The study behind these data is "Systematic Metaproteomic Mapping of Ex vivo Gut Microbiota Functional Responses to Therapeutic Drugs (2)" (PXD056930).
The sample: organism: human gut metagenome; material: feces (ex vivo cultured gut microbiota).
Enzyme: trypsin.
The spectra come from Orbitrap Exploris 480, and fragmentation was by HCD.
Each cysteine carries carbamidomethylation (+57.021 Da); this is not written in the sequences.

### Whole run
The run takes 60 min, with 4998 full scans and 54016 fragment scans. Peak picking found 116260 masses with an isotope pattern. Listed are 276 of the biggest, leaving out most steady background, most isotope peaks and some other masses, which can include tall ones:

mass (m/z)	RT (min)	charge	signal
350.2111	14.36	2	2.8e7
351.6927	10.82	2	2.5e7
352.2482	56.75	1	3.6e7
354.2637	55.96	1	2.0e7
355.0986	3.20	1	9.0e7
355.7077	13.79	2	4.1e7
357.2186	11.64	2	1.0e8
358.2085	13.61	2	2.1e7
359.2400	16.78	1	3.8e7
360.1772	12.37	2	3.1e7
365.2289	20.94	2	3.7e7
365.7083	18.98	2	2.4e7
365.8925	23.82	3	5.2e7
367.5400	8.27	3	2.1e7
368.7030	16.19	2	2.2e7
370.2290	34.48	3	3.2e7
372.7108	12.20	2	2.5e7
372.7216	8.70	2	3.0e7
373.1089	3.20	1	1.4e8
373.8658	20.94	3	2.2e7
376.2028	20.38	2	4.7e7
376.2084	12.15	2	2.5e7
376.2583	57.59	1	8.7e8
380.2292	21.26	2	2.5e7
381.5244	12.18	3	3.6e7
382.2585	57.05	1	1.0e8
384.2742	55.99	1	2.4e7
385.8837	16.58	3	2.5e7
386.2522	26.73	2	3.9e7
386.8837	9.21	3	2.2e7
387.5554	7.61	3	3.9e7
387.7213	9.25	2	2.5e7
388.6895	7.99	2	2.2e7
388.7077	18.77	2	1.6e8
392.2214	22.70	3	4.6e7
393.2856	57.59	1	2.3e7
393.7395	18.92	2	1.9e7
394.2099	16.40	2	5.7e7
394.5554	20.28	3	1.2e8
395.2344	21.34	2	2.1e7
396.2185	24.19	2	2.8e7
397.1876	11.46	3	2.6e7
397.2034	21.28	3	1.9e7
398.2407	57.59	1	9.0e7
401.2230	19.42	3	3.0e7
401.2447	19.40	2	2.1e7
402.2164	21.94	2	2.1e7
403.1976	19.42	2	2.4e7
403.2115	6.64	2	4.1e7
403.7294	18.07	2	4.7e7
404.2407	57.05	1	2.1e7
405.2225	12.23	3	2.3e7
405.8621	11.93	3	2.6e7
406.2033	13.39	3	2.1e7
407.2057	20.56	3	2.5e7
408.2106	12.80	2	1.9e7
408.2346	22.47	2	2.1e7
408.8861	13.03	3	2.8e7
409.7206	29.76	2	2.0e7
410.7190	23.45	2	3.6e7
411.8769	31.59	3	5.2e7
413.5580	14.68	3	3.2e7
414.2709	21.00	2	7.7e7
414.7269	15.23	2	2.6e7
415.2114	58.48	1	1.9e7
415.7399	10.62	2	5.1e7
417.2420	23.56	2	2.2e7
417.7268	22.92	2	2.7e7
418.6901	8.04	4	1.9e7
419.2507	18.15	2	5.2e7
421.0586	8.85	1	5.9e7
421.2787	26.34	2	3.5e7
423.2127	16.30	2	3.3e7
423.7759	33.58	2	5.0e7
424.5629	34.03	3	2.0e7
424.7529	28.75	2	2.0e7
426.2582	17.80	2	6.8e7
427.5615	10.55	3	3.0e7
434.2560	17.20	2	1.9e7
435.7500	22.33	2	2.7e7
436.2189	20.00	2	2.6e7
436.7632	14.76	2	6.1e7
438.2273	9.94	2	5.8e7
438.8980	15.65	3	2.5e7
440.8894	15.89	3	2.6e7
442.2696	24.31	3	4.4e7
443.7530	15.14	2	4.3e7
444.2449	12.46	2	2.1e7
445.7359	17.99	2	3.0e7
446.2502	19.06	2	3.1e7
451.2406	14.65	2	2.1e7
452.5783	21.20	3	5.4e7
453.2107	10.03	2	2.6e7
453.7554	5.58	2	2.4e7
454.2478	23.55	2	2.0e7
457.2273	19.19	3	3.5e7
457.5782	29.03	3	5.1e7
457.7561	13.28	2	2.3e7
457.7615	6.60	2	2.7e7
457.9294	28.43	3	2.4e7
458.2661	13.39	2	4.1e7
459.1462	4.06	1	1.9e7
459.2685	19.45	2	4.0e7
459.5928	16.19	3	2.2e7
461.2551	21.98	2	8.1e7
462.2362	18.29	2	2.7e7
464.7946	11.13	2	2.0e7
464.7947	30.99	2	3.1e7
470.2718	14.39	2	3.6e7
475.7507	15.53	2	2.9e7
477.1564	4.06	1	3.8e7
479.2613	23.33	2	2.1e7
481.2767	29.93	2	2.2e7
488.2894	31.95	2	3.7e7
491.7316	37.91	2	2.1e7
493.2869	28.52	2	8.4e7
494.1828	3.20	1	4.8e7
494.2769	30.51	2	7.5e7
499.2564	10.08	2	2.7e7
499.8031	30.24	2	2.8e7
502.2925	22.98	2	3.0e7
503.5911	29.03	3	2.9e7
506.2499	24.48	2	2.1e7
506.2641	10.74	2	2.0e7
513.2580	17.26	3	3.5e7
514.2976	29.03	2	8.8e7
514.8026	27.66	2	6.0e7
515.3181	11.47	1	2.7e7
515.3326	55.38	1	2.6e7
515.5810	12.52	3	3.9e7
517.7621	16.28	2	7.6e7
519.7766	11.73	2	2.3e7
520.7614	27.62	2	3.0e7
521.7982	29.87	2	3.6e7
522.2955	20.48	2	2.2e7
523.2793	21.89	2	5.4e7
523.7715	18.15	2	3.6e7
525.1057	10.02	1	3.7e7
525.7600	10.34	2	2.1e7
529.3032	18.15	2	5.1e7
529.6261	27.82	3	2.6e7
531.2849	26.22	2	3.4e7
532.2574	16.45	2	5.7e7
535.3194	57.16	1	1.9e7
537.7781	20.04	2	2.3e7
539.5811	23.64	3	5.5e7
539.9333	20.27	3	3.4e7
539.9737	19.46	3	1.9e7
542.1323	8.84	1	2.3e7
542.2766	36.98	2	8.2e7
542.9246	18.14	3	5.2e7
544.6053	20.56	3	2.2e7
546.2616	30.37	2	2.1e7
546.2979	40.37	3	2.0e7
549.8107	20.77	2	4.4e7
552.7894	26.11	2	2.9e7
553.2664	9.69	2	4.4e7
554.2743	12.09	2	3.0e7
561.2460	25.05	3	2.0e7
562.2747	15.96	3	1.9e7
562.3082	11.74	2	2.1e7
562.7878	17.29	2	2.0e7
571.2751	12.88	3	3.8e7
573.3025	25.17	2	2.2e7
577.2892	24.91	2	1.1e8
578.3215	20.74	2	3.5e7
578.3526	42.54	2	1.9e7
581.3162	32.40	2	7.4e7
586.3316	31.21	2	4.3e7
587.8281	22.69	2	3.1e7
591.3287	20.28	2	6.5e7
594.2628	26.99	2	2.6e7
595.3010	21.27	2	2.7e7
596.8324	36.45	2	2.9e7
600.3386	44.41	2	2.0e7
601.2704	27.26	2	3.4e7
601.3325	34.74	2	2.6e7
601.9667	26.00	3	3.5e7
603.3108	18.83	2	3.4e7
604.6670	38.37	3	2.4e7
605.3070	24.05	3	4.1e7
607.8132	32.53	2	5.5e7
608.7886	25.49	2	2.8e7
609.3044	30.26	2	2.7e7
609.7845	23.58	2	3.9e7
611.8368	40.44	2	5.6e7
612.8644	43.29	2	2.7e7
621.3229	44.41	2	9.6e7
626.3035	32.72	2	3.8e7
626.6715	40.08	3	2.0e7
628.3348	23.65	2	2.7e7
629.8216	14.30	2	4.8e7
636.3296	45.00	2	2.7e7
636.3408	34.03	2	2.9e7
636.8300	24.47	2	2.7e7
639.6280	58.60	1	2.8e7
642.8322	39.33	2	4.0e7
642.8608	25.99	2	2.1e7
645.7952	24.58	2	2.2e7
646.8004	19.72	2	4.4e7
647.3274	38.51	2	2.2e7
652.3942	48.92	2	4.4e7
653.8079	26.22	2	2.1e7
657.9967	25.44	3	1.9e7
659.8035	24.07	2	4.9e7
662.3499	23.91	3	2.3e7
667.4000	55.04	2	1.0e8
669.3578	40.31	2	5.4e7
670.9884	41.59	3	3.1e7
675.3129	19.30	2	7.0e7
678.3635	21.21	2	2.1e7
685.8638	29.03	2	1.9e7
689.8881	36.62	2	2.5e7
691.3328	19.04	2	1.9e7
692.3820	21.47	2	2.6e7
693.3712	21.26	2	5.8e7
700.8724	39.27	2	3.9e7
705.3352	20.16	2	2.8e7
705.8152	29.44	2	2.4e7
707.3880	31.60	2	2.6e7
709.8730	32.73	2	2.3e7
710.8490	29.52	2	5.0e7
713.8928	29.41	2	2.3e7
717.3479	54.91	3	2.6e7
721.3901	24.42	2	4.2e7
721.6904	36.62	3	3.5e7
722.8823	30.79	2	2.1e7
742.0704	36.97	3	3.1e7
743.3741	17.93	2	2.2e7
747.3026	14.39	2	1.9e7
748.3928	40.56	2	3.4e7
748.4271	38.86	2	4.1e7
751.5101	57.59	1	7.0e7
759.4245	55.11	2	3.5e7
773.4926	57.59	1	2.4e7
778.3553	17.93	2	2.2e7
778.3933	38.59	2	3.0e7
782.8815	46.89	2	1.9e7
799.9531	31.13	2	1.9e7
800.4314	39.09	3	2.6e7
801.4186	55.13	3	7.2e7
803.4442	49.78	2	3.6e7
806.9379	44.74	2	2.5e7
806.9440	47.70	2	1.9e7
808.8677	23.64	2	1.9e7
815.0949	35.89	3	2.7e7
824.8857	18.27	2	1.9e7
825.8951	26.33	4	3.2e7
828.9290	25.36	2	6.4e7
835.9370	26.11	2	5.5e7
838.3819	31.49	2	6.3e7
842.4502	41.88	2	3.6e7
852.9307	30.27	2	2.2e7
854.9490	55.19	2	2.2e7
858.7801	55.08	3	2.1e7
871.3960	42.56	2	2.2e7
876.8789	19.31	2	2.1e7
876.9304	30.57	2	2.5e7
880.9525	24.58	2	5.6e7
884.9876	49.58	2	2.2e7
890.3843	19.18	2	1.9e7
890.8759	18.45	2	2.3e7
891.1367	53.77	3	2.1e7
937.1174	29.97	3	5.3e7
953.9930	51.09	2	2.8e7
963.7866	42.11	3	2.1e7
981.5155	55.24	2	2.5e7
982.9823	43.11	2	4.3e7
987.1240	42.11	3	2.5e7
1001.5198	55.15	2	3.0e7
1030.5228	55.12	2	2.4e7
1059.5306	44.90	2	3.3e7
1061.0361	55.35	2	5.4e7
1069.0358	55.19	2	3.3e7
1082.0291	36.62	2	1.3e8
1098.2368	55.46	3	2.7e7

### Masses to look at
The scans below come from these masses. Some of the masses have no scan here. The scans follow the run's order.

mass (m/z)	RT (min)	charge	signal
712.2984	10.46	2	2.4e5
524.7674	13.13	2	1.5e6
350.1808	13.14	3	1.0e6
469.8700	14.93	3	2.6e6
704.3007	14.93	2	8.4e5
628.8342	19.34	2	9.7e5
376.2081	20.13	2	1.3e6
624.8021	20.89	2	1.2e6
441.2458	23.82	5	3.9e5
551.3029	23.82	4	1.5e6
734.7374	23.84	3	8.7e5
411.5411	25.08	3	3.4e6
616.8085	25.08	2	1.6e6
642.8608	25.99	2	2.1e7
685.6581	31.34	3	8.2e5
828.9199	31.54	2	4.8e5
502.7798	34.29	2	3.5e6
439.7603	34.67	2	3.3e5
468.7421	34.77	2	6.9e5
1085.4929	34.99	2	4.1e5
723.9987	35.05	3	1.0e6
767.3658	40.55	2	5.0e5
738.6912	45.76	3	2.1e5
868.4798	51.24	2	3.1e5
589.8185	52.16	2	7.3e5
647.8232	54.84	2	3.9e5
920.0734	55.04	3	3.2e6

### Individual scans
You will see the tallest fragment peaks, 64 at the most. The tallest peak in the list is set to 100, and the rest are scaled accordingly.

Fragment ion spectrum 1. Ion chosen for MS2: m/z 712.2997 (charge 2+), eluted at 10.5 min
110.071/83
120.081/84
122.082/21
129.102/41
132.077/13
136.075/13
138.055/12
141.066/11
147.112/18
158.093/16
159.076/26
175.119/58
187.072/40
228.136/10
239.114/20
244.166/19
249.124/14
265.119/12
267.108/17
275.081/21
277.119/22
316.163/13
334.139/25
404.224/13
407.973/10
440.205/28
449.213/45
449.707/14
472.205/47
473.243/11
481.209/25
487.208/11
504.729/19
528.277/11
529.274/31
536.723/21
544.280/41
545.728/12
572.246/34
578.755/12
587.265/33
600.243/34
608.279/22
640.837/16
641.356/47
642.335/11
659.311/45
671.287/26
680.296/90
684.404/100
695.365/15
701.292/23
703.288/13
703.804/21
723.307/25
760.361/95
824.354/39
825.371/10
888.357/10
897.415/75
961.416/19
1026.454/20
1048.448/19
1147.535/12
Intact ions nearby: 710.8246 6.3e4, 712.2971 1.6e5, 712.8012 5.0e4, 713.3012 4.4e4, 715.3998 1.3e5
Candidate: GEFEHTDANTM(ox)R 99%
Labelled peaks:
- 110.071: H immonium
- 120.081: F immonium
- 158.093: y1-17
- 159.076: a2
- 175.119: y1
- 187.072: b2
- 334.139: b3
- 449.213: y8-64^2
- 472.205: y8-18^2
- 473.243: y4-64
- 481.209: y8^2
- 536.723: y9-18^2
- 544.280: y5-64
- 545.728: y9^2
- 572.246: a5
- 600.243: b5
- 608.279: y5
- 659.311: y6-64
- 680.296: precursor-64^2
- 701.292: b6
- 703.288: precursor-18^2
- 723.307: y6
- 760.361: y7-64
- 824.354: y7
- 897.415: y8-64
- 961.416: y8
- 1026.454: y9-64

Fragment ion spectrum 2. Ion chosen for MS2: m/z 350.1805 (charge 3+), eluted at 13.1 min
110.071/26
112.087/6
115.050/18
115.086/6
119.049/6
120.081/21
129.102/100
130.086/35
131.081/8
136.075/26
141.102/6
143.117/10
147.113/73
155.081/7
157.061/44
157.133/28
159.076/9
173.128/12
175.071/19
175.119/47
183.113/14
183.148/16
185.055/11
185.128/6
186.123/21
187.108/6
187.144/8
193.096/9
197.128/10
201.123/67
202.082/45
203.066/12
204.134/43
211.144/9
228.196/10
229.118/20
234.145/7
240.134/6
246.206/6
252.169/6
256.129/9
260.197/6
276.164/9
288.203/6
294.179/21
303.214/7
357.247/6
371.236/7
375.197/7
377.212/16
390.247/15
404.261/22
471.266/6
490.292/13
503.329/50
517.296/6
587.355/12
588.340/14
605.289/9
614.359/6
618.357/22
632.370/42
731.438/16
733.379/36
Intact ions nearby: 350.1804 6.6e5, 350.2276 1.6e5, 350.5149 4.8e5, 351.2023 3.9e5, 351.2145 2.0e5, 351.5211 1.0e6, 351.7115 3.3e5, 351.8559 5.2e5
Candidate: SDLDDVTRK 99%
Labelled peaks:
- 112.087: R-17 immonium
- 129.102: y1-18
- 130.086: y1-17
- 147.113: y1
- 175.071: a2
- 185.055: b2-18
- 203.066: b2
- 252.169: y4^2
- 303.214: y2
- 404.261: y3
- 503.329: y4
- 618.357: y5
- 733.379: y6

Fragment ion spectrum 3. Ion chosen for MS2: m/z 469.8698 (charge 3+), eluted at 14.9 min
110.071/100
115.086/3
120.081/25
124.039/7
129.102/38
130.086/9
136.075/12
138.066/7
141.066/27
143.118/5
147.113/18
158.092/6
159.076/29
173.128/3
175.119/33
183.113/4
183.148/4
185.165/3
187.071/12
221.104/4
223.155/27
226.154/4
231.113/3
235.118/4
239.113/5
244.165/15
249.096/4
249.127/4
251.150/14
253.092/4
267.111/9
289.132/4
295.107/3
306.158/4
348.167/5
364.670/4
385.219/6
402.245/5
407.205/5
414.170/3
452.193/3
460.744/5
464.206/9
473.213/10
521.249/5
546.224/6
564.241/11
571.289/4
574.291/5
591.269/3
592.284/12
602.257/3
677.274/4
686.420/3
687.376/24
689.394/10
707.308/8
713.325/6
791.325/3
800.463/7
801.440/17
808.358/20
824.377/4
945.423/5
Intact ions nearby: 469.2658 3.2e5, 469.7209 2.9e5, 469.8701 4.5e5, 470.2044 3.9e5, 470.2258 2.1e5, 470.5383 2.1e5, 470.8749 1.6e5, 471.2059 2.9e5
Compared with scan 1, this peptide measures about 16.00 Da lighter. Shared peaks include that scan's b2 and y1. Shifted by that mass, divided by the ion's charge: scan 1's y5 to 592.284, y6 to 707.308, y7 to 808.358, y8 to 945.423, y8^2 to 473.213.
Candidate: GEFEHTDANTMR 99%
Labelled peaks:
- 110.071: H immonium
- 120.081: F immonium
- 158.092: y1-17
- 159.076: a2
- 175.119: y1
- 187.071: b2
- 221.104: internal-HT-18
- 239.113: internal-HT
- 289.132: y2-17
- 306.158: y2
- 407.205: y3
- 464.206: y8-18^2
- 473.213: y8^2
- 521.249: y4
- 592.284: y5
- 602.257: y10-18^2
- 707.308: y6
- 791.325: y7-17
- 808.358: y7
- 945.423: y8

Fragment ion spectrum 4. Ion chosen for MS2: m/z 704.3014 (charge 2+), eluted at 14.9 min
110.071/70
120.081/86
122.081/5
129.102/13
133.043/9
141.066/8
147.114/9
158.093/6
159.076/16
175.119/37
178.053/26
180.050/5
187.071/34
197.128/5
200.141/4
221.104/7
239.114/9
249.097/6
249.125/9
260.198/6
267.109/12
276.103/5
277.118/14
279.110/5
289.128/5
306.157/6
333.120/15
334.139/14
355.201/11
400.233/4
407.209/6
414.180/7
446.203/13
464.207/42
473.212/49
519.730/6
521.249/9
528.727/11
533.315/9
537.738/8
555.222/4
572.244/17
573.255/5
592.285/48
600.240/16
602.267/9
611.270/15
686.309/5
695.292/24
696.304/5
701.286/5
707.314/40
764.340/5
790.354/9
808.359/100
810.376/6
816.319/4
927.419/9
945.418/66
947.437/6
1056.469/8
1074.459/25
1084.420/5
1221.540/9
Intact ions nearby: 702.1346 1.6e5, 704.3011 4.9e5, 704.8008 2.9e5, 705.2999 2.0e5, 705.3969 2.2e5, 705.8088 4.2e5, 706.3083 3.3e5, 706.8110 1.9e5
Same neutral mass as scan 3, at another charge and at about the same time. The peaks in common include that scan's y2, y3, y4, y5, y6, y7, y8 and y8^2.
Candidate: GEFEHTDANTMR 99%
Labelled peaks:
- 110.071: H immonium
- 120.081: F immonium
- 158.093: y1-17
- 159.076: a2
- 175.119: y1
- 187.071: b2
- 221.104: internal-HT-18
- 239.114: internal-HT
- 249.097: internal-EH-18
- 267.109: internal-EH
- 277.118: internal-EF
- 306.157: y2
- 334.139: b3
- 407.209: y3
- 414.180: internal-FEH
- 464.207: y8-18^2
- 473.212: y8^2
- 521.249: y4
- 528.727: y9-18^2
- 537.738: y9^2
- 572.244: a5
- 592.285: y5
- 600.240: b5
- 602.267: y10-18^2
- 611.270: y10^2
- 695.292: precursor-18^2
- 701.286: b6
- 707.314: y6
- 790.354: y7-18
- 808.359: y7
- 816.319: b7
- 945.418: y8
- 1074.459: y9
- 1084.420: b10-18
- 1221.540: y10

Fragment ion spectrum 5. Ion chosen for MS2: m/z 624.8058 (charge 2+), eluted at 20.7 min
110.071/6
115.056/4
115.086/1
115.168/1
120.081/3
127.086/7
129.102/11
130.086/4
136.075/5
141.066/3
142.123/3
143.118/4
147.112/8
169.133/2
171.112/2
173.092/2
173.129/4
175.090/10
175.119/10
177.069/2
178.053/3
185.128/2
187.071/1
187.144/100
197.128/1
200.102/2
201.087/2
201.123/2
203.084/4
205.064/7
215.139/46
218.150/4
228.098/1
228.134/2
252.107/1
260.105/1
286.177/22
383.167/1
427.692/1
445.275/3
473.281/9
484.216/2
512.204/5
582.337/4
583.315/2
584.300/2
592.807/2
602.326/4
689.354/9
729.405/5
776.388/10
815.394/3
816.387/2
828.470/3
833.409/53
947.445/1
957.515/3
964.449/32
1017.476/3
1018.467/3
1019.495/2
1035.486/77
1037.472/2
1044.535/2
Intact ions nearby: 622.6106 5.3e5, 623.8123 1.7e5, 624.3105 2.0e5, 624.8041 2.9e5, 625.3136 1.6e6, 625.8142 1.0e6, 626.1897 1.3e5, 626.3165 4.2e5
Candidate: M(ox)GSEVFHNLAK 90%
Labelled peaks:
- 110.071: H immonium
- 120.081: F immonium
- 129.102: y1-18
- 130.086: y1-17
- 141.066: b2-64
- 147.112: y1
- 177.069: a2
- 201.123: y2-17
- 205.064: b2
- 218.150: y2
- 228.098: b3-64
- 445.275: y4
- 582.337: y5
- 592.807: precursor-64^2
- 729.405: y6
- 828.470: y7
- 957.515: y8
- 1044.535: y9
Another precursor seems to contribute: TIAMGSSEGLQR (2+), giving y1 175.119, b2 215.139, b3 286.177, y4 473.281, y5 602.326, y6 689.354, y7 776.388, y8 833.409, b10 947.445, y9 964.449, y10 1035.486

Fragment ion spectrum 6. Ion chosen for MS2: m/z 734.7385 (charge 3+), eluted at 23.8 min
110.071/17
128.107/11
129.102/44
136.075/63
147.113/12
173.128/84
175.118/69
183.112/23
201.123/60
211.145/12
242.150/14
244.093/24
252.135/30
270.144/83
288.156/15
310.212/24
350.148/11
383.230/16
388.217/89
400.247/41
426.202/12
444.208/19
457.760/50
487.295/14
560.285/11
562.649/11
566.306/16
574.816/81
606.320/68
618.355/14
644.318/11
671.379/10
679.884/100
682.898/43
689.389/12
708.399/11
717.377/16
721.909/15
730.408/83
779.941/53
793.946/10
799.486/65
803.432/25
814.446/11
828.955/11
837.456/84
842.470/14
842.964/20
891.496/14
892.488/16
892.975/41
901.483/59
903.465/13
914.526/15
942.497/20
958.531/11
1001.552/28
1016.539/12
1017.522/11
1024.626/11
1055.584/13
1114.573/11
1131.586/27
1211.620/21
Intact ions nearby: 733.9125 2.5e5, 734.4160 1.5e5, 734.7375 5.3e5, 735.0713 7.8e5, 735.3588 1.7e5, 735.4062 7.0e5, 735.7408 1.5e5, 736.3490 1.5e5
Candidate: VTSIQDVTPIPHN(deam)GVRPSKR 99%
Labelled peaks:
- 110.071: H immonium
- 173.128: a2
- 175.118: y1
- 183.112: b2-18
- 201.123: b2
- 211.145: internal-PI
- 242.150: internal-IQ
- 244.093: internal-QD
- 270.144: b3-18
- 288.156: b3
- 383.230: b4-18
- 400.247: y7^2
- 444.208: internal-SIQD
- 457.760: y8^2
- 487.295: y4
- 560.285: internal-PIPHN(deam)
- 566.306: y10-17^2
- 574.816: y10^2
- 644.318: b6
- 679.884: y12^2
- 730.408: y13^2
- 779.941: y14^2
- 799.486: y7
- 837.456: y15^2
- 892.975: y16-17^2
- 901.483: y16^2

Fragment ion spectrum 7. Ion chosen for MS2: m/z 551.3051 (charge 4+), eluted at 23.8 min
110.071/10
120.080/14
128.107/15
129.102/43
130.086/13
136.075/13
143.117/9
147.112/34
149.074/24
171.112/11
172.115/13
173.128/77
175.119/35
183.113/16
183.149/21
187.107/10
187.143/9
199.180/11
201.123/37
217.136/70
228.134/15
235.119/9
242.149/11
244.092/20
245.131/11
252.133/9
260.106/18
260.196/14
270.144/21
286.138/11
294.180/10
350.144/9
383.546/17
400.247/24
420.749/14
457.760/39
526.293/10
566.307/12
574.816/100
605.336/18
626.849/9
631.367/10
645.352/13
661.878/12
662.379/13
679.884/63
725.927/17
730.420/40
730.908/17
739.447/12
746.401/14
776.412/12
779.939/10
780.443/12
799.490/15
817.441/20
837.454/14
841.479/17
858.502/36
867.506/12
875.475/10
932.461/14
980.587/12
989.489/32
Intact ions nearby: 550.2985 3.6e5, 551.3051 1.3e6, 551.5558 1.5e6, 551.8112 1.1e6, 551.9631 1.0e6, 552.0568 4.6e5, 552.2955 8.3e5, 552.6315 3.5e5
Same neutral mass as scan 6, at another charge and at about the same time. The peaks in common include scan 6's y1, y7, y7^2, y8^2, y10^2, y12^2, y14^2 and y15^2.
Candidate: VTSIQDVTPIPHN(deam)GVRPSKR 98%
Labelled peaks:
- 110.071: H immonium
- 173.128: a2
- 175.119: y1
- 183.113: b2-18
- 201.123: b2
- 235.119: internal-PH
- 242.149: internal-IQ
- 244.092: internal-QD
- 270.144: b3-18
- 350.144: internal-PHN(deam)
- 383.546: y10^3
- 400.247: y7^2
- 457.760: y8^2
- 526.293: y9^2
- 566.307: y10-17^2
- 574.816: y10^2
- 679.884: y12^2
- 779.939: y14^2
- 780.443: y14^2+i
- 799.490: y7
- 837.454: y15^2

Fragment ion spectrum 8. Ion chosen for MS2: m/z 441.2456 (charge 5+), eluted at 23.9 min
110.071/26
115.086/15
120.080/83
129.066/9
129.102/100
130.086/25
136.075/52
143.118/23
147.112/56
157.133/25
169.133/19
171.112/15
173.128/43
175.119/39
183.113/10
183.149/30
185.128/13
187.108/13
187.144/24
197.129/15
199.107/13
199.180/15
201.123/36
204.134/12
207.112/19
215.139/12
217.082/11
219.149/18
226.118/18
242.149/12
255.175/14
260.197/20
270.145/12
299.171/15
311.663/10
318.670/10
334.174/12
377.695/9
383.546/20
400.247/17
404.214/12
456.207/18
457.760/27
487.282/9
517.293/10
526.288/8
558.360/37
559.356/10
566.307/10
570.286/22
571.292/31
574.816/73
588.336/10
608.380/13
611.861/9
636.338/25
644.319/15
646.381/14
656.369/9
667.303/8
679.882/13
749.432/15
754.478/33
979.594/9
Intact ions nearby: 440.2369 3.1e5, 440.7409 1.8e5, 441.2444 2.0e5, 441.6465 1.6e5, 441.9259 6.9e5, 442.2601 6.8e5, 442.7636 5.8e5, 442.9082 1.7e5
Same neutral mass as scan 7, at another charge and at about the same time. Shared peaks include scan 7's b2, y1, y7^2, y8^2, y9^2, y10^2, y10^3 and y12^2.
Candidate: VTSIQDVTPIPHN(deam)GVRPSKR 98%
Labelled peaks:
- 110.071: H immonium
- 173.128: a2
- 175.119: y1
- 183.113: b2-18
- 201.123: b2
- 215.139: y5^3
- 270.145: b3-18
- 383.546: y10^3
- 400.247: y7^2
- 457.760: y8^2
- 487.282: y13^3
- 517.293: y9-18^2
- 526.288: y9^2
- 566.307: y10-17^2
- 574.816: y10^2
- 636.338: b12-17^2
- 644.319: b6
- 679.882: y12^2

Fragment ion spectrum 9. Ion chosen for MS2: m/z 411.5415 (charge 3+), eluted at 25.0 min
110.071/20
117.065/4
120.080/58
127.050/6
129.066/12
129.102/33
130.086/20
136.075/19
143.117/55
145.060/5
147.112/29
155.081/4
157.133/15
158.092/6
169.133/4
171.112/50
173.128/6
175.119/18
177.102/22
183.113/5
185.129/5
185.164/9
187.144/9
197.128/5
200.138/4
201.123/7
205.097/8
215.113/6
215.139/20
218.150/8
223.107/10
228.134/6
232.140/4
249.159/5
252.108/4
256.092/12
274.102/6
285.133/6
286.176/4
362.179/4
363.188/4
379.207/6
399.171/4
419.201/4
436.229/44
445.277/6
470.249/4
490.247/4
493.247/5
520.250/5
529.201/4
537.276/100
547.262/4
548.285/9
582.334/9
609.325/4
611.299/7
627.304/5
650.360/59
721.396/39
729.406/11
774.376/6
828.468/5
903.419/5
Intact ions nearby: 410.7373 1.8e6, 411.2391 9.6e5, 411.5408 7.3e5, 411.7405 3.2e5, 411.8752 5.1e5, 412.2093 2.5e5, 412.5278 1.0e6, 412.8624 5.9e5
Compared with scan 5, this peptide measures about 15.99 Da lighter. The peaks in common include that scan's y1, y2, y4, y5, y6 and y7.
Candidate: MGSEVFHNLAK 99%
Labelled peaks:
- 110.071: H immonium
- 120.080: F immonium
- 129.102: y1-18
- 130.086: y1-17
- 147.112: y1
- 200.138: y2-18
- 201.123: y2-17
- 218.150: y2
- 256.092: internal-GSE-18
- 274.102: internal-GSE
- 436.229: internal-HNLA
- 445.277: y4
- 582.334: y5
- 729.406: y6
- 828.468: y7
Another precursor seems to contribute: GAGFEFHDEVK (3+), giving b2 129.066, y4 490.247, y5 627.304, y6 774.376, y7 903.419

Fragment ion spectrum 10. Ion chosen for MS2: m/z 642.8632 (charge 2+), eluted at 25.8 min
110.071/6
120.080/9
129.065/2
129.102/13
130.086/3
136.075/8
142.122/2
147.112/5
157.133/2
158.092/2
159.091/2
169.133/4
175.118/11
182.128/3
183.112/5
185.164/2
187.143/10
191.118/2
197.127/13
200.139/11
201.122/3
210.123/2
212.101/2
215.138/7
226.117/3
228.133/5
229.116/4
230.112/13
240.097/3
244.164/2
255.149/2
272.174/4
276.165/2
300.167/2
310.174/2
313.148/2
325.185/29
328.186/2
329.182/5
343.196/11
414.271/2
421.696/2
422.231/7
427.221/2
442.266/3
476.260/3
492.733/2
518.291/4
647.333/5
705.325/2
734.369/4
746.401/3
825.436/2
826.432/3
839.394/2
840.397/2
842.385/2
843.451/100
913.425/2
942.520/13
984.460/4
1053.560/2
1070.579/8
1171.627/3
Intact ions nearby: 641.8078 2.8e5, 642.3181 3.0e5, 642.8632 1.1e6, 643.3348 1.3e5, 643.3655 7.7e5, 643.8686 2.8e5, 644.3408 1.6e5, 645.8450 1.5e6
Candidate: ITQVPVETIER 99%
Labelled peaks:
- 158.092: y1-17
- 175.118: y1
- 187.143: a2
- 197.127: b2-18
- 200.139: internal-QV-28
- 201.122: internal-VE-28
- 212.101: internal-TQ-18
- 215.138: b2
- 228.133: internal-QV
- 229.116: internal-VE
- 230.112: internal-TQ
- 325.185: b3-18
- 329.182: internal-TQV
- 343.196: b3
- 414.271: a4
- 422.231: y7^2
- 442.266: b4
- 518.291: y4
- 647.333: y5
- 746.401: y6
- 825.436: y7-18
- 826.432: y7-17
- 843.451: y7
- 942.520: y8
- 1053.560: y9-17
- 1070.579: y9
- 1171.627: y10

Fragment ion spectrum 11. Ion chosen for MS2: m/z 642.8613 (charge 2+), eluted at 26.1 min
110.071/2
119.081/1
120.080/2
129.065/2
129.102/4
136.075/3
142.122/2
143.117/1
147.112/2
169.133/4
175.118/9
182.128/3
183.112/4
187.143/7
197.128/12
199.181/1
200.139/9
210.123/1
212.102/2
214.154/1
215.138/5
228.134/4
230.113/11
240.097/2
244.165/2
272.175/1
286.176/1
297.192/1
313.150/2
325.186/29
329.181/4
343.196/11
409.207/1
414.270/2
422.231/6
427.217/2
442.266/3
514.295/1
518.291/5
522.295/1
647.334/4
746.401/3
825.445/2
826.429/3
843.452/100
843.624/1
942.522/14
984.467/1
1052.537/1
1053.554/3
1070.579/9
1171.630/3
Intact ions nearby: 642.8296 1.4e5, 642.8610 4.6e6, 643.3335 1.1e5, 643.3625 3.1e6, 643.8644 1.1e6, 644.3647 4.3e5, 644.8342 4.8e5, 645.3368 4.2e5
The same precursor as scan 10 and at about the same time. Recurring here: that scan's y4, y5, y6, y7, y7^2, y8, y9 and y10.
Candidate: ITQVPVETIER 99%
Labelled peaks:
- 175.118: y1
- 187.143: a2
- 197.128: b2-18
- 200.139: internal-QV-28
- 212.102: internal-TQ-18
- 215.138: b2
- 228.134: internal-QV
- 230.113: internal-TQ
- 325.186: b3-18
- 329.181: internal-TQV
- 343.196: b3
- 414.270: a4
- 422.231: y7^2
- 427.217: internal-PVET
- 442.266: b4
- 518.291: y4
- 522.295: b5-17
- 647.334: y5
- 746.401: y6
- 825.445: y7-18
- 826.429: y7-17
- 843.452: y7
- 942.522: y8
- 1053.554: y9-17
- 1070.579: y9
- 1171.630: y10

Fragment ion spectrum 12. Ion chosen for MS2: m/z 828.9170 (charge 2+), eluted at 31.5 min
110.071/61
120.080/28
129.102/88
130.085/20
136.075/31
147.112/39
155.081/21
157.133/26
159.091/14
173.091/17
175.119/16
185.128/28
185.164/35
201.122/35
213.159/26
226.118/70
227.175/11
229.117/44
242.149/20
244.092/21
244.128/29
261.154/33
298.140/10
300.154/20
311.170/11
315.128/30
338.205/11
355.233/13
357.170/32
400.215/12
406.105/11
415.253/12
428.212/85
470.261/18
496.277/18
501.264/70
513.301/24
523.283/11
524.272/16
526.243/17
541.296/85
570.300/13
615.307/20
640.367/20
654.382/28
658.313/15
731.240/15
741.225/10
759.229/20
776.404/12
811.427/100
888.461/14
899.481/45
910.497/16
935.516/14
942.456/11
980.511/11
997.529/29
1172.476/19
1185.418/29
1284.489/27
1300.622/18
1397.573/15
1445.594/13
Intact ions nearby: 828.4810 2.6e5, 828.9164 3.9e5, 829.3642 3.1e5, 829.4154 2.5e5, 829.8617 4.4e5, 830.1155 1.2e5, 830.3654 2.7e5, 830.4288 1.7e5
Candidate: ATALDGMSVPVNPGAEK 99%
Labelled peaks:
- 129.102: y1-18
- 130.085: y1-17
- 147.112: y1
- 155.081: b2-18
- 173.091: b2
- 226.118: b3-18
- 244.128: b3
- 300.154: internal-ALD
- 311.170: internal-PVN
- 501.264: y5
- 615.307: y6
- 811.427: y8
- 910.497: y9
- 980.511: y10-17
- 997.529: y10
- 1300.622: y13

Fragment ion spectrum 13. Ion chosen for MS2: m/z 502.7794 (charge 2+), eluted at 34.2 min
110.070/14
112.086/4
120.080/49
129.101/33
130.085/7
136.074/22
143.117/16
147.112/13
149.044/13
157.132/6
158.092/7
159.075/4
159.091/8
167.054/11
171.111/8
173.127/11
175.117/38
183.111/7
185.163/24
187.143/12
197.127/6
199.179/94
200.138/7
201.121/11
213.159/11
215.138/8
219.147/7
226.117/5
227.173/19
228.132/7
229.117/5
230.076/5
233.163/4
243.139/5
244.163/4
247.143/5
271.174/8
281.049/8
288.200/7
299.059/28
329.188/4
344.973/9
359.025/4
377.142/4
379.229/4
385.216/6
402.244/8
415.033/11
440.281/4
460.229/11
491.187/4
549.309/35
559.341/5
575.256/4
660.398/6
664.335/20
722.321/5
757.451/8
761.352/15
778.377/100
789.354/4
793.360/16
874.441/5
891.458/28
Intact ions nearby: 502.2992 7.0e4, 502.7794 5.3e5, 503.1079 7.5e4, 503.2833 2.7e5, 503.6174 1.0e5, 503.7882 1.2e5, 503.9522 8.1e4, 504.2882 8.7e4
Candidate: LLNDFNLR 99%
Labelled peaks:
- 112.086: R-17 immonium
- 120.080: F immonium
- 158.092: y1-17
- 175.117: y1
- 199.179: a2
- 200.138: internal-LN-28
- 227.173: b2
- 228.132: internal-LN
- 230.076: internal-ND
- 271.174: y2-17
- 288.200: y2
- 377.142: internal-NDF
- 385.216: y3-17
- 402.244: y3
- 491.187: internal-NDFN
- 549.309: y4
- 664.335: y5
- 761.352: y6-17
- 778.377: y6
- 874.441: y7-17
- 891.458: y7

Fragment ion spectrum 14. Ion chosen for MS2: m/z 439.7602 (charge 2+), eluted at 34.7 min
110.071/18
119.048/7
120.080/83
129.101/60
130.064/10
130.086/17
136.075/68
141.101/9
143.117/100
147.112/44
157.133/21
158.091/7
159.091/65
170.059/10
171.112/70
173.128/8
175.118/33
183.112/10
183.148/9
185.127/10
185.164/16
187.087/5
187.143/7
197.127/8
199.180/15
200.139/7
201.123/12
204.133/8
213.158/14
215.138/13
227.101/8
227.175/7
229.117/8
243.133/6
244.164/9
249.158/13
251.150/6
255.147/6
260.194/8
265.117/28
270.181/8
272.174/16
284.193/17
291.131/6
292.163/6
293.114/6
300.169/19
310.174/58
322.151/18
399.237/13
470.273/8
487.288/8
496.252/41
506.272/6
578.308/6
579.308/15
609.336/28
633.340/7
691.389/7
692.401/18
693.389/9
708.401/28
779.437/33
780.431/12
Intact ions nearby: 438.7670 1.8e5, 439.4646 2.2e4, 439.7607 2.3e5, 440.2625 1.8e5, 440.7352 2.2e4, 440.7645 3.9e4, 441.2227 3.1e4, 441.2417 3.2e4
Candidate: VAVLWYK 99%
Labelled peaks:
- 129.101: y1-18
- 130.086: y1-17
- 136.075: Y immonium
- 143.117: a2
- 147.112: y1
- 159.091: W immonium
- 171.112: b2
- 185.164: internal-VL-28
- 213.158: internal-VL
- 270.181: b3
- 272.174: internal-LW-28
- 284.193: internal-AVL
- 292.163: y2-18
- 300.169: internal-LW
- 310.174: y2
- 399.237: internal-VLW
- 470.273: internal-AVLW
- 496.252: y3
- 609.336: y4
- 708.401: y5
- 779.437: y6

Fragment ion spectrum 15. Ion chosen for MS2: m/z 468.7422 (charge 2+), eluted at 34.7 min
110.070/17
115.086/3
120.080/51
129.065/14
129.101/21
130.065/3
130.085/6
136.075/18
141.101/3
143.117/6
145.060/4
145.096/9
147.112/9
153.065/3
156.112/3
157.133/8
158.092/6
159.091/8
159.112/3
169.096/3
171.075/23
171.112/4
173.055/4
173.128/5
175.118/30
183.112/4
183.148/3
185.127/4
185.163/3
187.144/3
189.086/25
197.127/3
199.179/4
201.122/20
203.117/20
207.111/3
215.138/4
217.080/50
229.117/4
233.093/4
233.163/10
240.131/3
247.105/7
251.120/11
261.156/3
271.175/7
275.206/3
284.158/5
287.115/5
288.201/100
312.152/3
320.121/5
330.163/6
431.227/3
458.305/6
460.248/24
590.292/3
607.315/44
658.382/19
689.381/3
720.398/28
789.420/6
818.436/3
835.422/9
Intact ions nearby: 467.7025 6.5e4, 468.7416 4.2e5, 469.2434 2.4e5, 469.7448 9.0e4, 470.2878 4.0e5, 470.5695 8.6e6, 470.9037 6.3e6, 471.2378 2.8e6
Candidate: TDLFGDIR 99%
Labelled peaks:
- 120.080: F immonium
- 145.060: internal-GD-28
- 158.092: y1-17
- 173.055: internal-GD
- 175.118: y1
- 189.086: a2
- 201.122: internal-DL-28
- 217.080: b2
- 229.117: internal-DL
- 233.163: internal-LF-28
- 261.156: internal-LF
- 271.175: y2-17
- 288.201: y2
- 312.152: b3-18
- 320.121: internal-FGD
- 330.163: b3
- 460.248: y4
- 590.292: y5-17
- 607.315: y5
- 720.398: y6
- 835.422: y7

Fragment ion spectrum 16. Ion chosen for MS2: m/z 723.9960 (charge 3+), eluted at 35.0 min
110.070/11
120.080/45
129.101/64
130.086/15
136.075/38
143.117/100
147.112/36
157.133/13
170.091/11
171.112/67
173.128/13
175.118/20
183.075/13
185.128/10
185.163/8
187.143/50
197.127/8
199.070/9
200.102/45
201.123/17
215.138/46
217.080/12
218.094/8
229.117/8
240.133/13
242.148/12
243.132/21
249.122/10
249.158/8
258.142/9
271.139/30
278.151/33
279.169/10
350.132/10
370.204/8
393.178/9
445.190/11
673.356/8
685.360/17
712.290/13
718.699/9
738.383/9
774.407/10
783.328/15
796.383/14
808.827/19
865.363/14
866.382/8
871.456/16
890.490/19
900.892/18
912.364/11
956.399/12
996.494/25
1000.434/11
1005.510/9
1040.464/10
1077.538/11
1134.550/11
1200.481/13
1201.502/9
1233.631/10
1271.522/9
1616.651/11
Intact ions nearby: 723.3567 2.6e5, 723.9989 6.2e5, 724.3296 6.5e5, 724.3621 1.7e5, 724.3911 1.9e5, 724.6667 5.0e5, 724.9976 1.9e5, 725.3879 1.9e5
Candidate: AVAQAITDEACKEAGFDDMK 99%
Labelled peaks:
- 120.080: F immonium
- 129.101: y1-18
- 130.086: y1-17
- 143.117: a2
- 147.112: y1
- 157.133: internal-AI-28
- 171.112: b2
- 185.128: internal-AI
- 187.143: internal-IT-28
- 197.127: internal-IT-18
- 199.070: internal-TD-18
- 200.102: internal-AQ
- 215.138: internal-IT
- 217.080: internal-TD
- 240.133: internal-KE-18
- 242.148: b3
- 258.142: internal-KE
- 271.139: internal-AQA
- 278.151: y2
- 370.204: b4
- 393.178: y3
- 712.290: y6
- 783.328: y7
- 808.827: y14^2
- 865.363: y15^2
- 900.892: y16^2
- 912.364: y8
- 956.399: y17-17^2
- 1000.434: y18^2
- 1040.464: y9
- 1200.481: y10
- 1271.522: y11
- 1616.651: y14

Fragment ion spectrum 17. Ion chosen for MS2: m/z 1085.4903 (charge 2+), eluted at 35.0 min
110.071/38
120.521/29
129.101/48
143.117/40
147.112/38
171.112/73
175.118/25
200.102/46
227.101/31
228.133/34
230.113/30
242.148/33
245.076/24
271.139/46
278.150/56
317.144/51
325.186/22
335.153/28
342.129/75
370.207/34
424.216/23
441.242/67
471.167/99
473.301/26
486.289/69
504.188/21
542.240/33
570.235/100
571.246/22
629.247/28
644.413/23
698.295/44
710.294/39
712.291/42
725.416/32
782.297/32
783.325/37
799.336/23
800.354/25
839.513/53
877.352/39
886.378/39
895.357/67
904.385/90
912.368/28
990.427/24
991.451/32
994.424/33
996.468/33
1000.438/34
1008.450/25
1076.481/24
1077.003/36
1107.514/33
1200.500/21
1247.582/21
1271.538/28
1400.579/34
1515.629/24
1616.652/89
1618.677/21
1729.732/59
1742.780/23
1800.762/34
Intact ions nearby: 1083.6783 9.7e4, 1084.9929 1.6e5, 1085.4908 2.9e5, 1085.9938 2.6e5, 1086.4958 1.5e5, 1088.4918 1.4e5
The same neutral mass as scan 16, in a different charge state and at about the same time. Recurring here: scan 16's y2, y6, y7, y8, y10, y11, y14 and y18^2.
Candidate: AVAQAITDEACKEAGFDDMK 99%
Labelled peaks:
- 129.101: y1-18
- 143.117: a2
- 147.112: y1
- 171.112: b2
- 242.148: b3
- 271.139: internal-AQA
- 278.150: y2
- 370.207: b4
- 424.216: b5-17
- 441.242: b5
- 712.291: y6
- 783.325: y7
- 895.357: y8-17
- 912.368: y8
- 1000.438: y18^2
- 1076.481: precursor-18^2
- 1200.500: y10
- 1271.538: y11
- 1400.579: y12
- 1515.629: y13
- 1616.652: y14
- 1729.732: y15
- 1800.762: y16

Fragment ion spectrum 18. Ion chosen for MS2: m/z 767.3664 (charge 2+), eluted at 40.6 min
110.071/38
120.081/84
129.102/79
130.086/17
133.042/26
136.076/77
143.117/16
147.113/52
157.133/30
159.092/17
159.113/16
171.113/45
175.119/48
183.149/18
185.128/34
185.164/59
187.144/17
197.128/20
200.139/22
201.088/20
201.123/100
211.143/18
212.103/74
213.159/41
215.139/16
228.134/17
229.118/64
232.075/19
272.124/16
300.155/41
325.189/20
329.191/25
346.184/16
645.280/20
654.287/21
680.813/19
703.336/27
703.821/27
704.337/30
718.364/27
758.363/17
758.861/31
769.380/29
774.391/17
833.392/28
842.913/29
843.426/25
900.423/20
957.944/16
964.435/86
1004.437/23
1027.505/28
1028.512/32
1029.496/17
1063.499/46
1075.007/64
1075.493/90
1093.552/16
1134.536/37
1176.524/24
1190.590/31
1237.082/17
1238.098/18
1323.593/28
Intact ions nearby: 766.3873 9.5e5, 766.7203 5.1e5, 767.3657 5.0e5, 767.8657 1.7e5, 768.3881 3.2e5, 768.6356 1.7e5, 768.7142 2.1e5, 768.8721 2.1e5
Candidate: no confident match

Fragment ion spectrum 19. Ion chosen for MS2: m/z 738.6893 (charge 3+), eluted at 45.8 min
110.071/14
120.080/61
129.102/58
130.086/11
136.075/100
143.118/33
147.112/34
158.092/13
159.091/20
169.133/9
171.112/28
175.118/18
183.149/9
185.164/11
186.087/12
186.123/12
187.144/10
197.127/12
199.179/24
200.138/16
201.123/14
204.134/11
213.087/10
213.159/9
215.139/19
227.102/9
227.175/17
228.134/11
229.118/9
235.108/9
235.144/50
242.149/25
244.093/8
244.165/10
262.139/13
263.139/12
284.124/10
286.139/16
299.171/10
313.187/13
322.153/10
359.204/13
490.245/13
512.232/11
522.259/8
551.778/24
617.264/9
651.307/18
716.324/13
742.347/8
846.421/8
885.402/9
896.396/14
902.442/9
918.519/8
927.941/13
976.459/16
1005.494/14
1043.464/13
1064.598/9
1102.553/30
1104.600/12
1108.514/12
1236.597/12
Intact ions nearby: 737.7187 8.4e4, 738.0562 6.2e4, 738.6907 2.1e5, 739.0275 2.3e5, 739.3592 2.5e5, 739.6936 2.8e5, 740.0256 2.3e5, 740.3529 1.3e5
Candidate: VYPN(deam)GFEAVKDFNLEVEDK 80%
Labelled peaks:
- 120.080: F immonium
- 129.102: y1-18
- 130.086: y1-17
- 136.075: Y immonium
- 147.112: y1
- 235.144: a2
- 262.139: y2
- 263.139: b2
- 490.245: y4
- 846.421: y7
- 927.941: y16^2
- 976.459: y17^2
- 1108.514: y9
- 1236.597: y10

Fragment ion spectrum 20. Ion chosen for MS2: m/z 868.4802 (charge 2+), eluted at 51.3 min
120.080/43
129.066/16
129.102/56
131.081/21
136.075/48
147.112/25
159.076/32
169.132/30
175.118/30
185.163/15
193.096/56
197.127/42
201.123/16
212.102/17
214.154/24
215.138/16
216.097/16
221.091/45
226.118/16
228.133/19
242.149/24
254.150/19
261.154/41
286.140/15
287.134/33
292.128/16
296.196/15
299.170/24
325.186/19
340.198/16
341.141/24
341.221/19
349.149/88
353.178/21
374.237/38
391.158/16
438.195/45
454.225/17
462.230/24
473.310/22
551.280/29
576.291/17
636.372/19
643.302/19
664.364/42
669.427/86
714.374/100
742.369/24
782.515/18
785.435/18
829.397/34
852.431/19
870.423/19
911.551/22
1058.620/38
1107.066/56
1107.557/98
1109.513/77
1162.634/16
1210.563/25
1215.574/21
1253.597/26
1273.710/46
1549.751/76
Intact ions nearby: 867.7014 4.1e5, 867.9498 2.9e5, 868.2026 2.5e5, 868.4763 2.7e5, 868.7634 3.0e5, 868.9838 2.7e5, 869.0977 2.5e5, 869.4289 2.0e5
Candidate: GYQISQFELPVVLGGK selected as M+1 99%
Labelled peaks:
- 120.080: F immonium
- 129.102: y1-18
- 136.075: Y immonium
- 147.112: y1
- 193.096: a2
- 221.091: b2
- 228.133: internal-LGG
- 261.154: y3
- 296.196: internal-PVV
- 349.149: b3
- 374.237: y4
- 462.230: b4
- 473.310: y5
- 669.427: y7
- 782.515: y8
- 911.551: y9
- 1058.620: y10
- 1273.710: y12

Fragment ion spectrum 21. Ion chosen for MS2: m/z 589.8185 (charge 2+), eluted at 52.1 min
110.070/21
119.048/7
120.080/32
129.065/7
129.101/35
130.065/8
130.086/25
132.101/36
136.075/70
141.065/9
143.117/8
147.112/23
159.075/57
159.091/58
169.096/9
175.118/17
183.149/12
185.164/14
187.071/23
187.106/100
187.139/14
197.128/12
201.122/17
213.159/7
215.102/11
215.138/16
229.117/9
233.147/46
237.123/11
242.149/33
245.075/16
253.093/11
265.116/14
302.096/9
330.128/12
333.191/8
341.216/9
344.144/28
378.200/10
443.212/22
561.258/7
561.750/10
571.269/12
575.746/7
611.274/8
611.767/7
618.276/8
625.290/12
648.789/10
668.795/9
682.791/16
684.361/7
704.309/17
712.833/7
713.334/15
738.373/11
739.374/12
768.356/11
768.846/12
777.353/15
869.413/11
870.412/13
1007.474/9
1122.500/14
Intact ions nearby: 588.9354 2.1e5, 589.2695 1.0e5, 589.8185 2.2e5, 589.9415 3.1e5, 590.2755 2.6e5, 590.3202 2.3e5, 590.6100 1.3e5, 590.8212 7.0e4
Candidate: GALVDDIVYTI 99%
Labelled peaks:
- 129.065: b2
- 132.101: y1
- 136.075: Y immonium
- 215.138: y2-18
- 233.147: y2
- 242.149: b3
- 330.128: internal-VDD
- 341.216: b4
- 344.144: internal-DDI
- 378.200: y3-18
- 443.212: internal-LVDD
- 571.269: b6

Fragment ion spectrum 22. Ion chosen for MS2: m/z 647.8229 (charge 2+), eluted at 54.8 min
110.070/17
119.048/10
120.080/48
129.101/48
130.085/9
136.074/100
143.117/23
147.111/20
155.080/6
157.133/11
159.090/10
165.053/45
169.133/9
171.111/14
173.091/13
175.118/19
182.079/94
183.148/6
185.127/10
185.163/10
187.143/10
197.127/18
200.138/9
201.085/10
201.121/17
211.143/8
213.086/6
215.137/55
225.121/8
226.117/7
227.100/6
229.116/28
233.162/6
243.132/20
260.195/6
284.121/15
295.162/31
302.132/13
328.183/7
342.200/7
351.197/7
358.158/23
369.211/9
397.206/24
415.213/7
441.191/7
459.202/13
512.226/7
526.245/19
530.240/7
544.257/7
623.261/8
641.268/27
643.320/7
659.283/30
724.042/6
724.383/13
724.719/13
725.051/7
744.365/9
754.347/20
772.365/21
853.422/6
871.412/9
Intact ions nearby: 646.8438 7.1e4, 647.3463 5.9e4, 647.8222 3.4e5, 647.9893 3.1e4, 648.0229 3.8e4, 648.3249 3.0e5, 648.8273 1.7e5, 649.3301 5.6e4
Candidate: EATLEDIVELY 99%
Labelled peaks:
- 136.074: Y immonium
- 173.091: a2
- 182.079: y1
- 201.085: b2
- 284.121: b3-18
- 295.162: y2
- 302.132: b3
- 328.183: internal-DIV
- 342.200: internal-IVE
- 358.158: internal-LED
- 397.206: b4-18
- 415.213: b4
- 459.202: internal-TLED
- 526.245: b5-18
- 544.257: b5
- 641.268: b6-18
- 659.283: b6
- 744.365: a7
- 754.347: b7-18
- 772.365: b7
- 853.422: b8-18

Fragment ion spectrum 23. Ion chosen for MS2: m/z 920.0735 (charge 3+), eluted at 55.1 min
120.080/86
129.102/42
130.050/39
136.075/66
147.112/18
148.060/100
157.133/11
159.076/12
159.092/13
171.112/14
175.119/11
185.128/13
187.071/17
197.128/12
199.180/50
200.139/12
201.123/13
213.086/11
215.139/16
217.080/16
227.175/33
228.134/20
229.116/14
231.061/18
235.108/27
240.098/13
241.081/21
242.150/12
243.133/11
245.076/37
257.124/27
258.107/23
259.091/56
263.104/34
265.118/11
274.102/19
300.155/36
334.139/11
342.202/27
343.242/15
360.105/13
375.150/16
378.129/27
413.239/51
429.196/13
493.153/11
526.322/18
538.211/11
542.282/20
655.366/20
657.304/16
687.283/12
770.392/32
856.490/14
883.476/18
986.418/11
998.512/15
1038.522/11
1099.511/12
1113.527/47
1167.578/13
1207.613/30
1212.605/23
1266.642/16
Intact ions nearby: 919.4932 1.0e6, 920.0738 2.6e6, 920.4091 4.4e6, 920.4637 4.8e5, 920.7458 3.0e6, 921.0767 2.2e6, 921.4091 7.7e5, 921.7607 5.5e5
Candidate: LIDALEDLDDVQQVYTSADFDDEE 90%
Labelled peaks:
- 120.080: F immonium
- 130.050: y1-18
- 136.075: Y immonium
- 148.060: y1
- 157.133: internal-AL-28
- 159.076: internal-SA
- 185.128: internal-AL
- 187.071: internal-DA
- 199.180: a2
- 200.139: internal-VQ-28
- 201.123: internal-ID-28
- 215.139: internal-LE-28
- 217.080: internal-ED-28
- 227.175: b2
- 228.134: internal-VQ
- 229.116: internal-ID
- 231.061: internal-DD
- 235.108: internal-DF-28
- 243.133: internal-LE
- 245.076: internal-ED
- 257.124: internal-QQ
- 259.091: y2-18
- 263.104: internal-DF
- 265.118: internal-YT
- 274.102: internal-SAD
- 300.155: internal-IDA
- 334.139: internal-ADF
- 342.202: b3
- 360.105: internal-DDE
- 375.150: internal-TSAD
- 378.129: internal-DFD
- 413.239: b4
- 429.196: internal-DALE
- 493.153: internal-DFDD
- 526.322: b5
- 655.366: b6
- 770.392: b7
- 883.476: b8
- 998.512: b9
- 1113.527: b10
- 1212.605: b11

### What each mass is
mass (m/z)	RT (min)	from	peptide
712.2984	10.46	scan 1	GEFEHTDANTM(ox)R
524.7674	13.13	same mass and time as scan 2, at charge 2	SDLDDVTRK
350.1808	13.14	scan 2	SDLDDVTRK
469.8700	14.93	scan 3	GEFEHTDANTMR
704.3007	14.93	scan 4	GEFEHTDANTMR
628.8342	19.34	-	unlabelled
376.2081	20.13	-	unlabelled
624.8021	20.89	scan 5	M(ox)GSEVFHNLAK
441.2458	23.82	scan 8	VTSIQDVTPIPHN(deam)GVRPSKR
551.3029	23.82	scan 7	VTSIQDVTPIPHN(deam)GVRPSKR
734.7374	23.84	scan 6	VTSIQDVTPIPHN(deam)GVRPSKR
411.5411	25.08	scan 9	MGSEVFHNLAK
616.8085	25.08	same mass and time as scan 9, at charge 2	MGSEVFHNLAK
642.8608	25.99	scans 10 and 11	ITQVPVETIER
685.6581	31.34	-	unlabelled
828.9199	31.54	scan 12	ATALDGMSVPVNPGAEK
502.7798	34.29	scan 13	LLNDFNLR
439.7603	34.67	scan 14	VAVLWYK
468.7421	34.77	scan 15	TDLFGDIR
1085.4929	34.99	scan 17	AVAQAITDEACKEAGFDDMK
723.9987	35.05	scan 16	AVAQAITDEACKEAGFDDMK
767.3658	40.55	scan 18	unlabelled
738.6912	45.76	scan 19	VYPN(deam)GFEAVKDFNLEVEDK (uncertain)
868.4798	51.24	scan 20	GYQISQFELPVVLGGK selected as M+1
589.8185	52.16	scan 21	GALVDDIVYTI
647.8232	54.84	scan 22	EATLEDIVELY
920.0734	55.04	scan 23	LIDALEDLDDVQQVYTSADFDDEE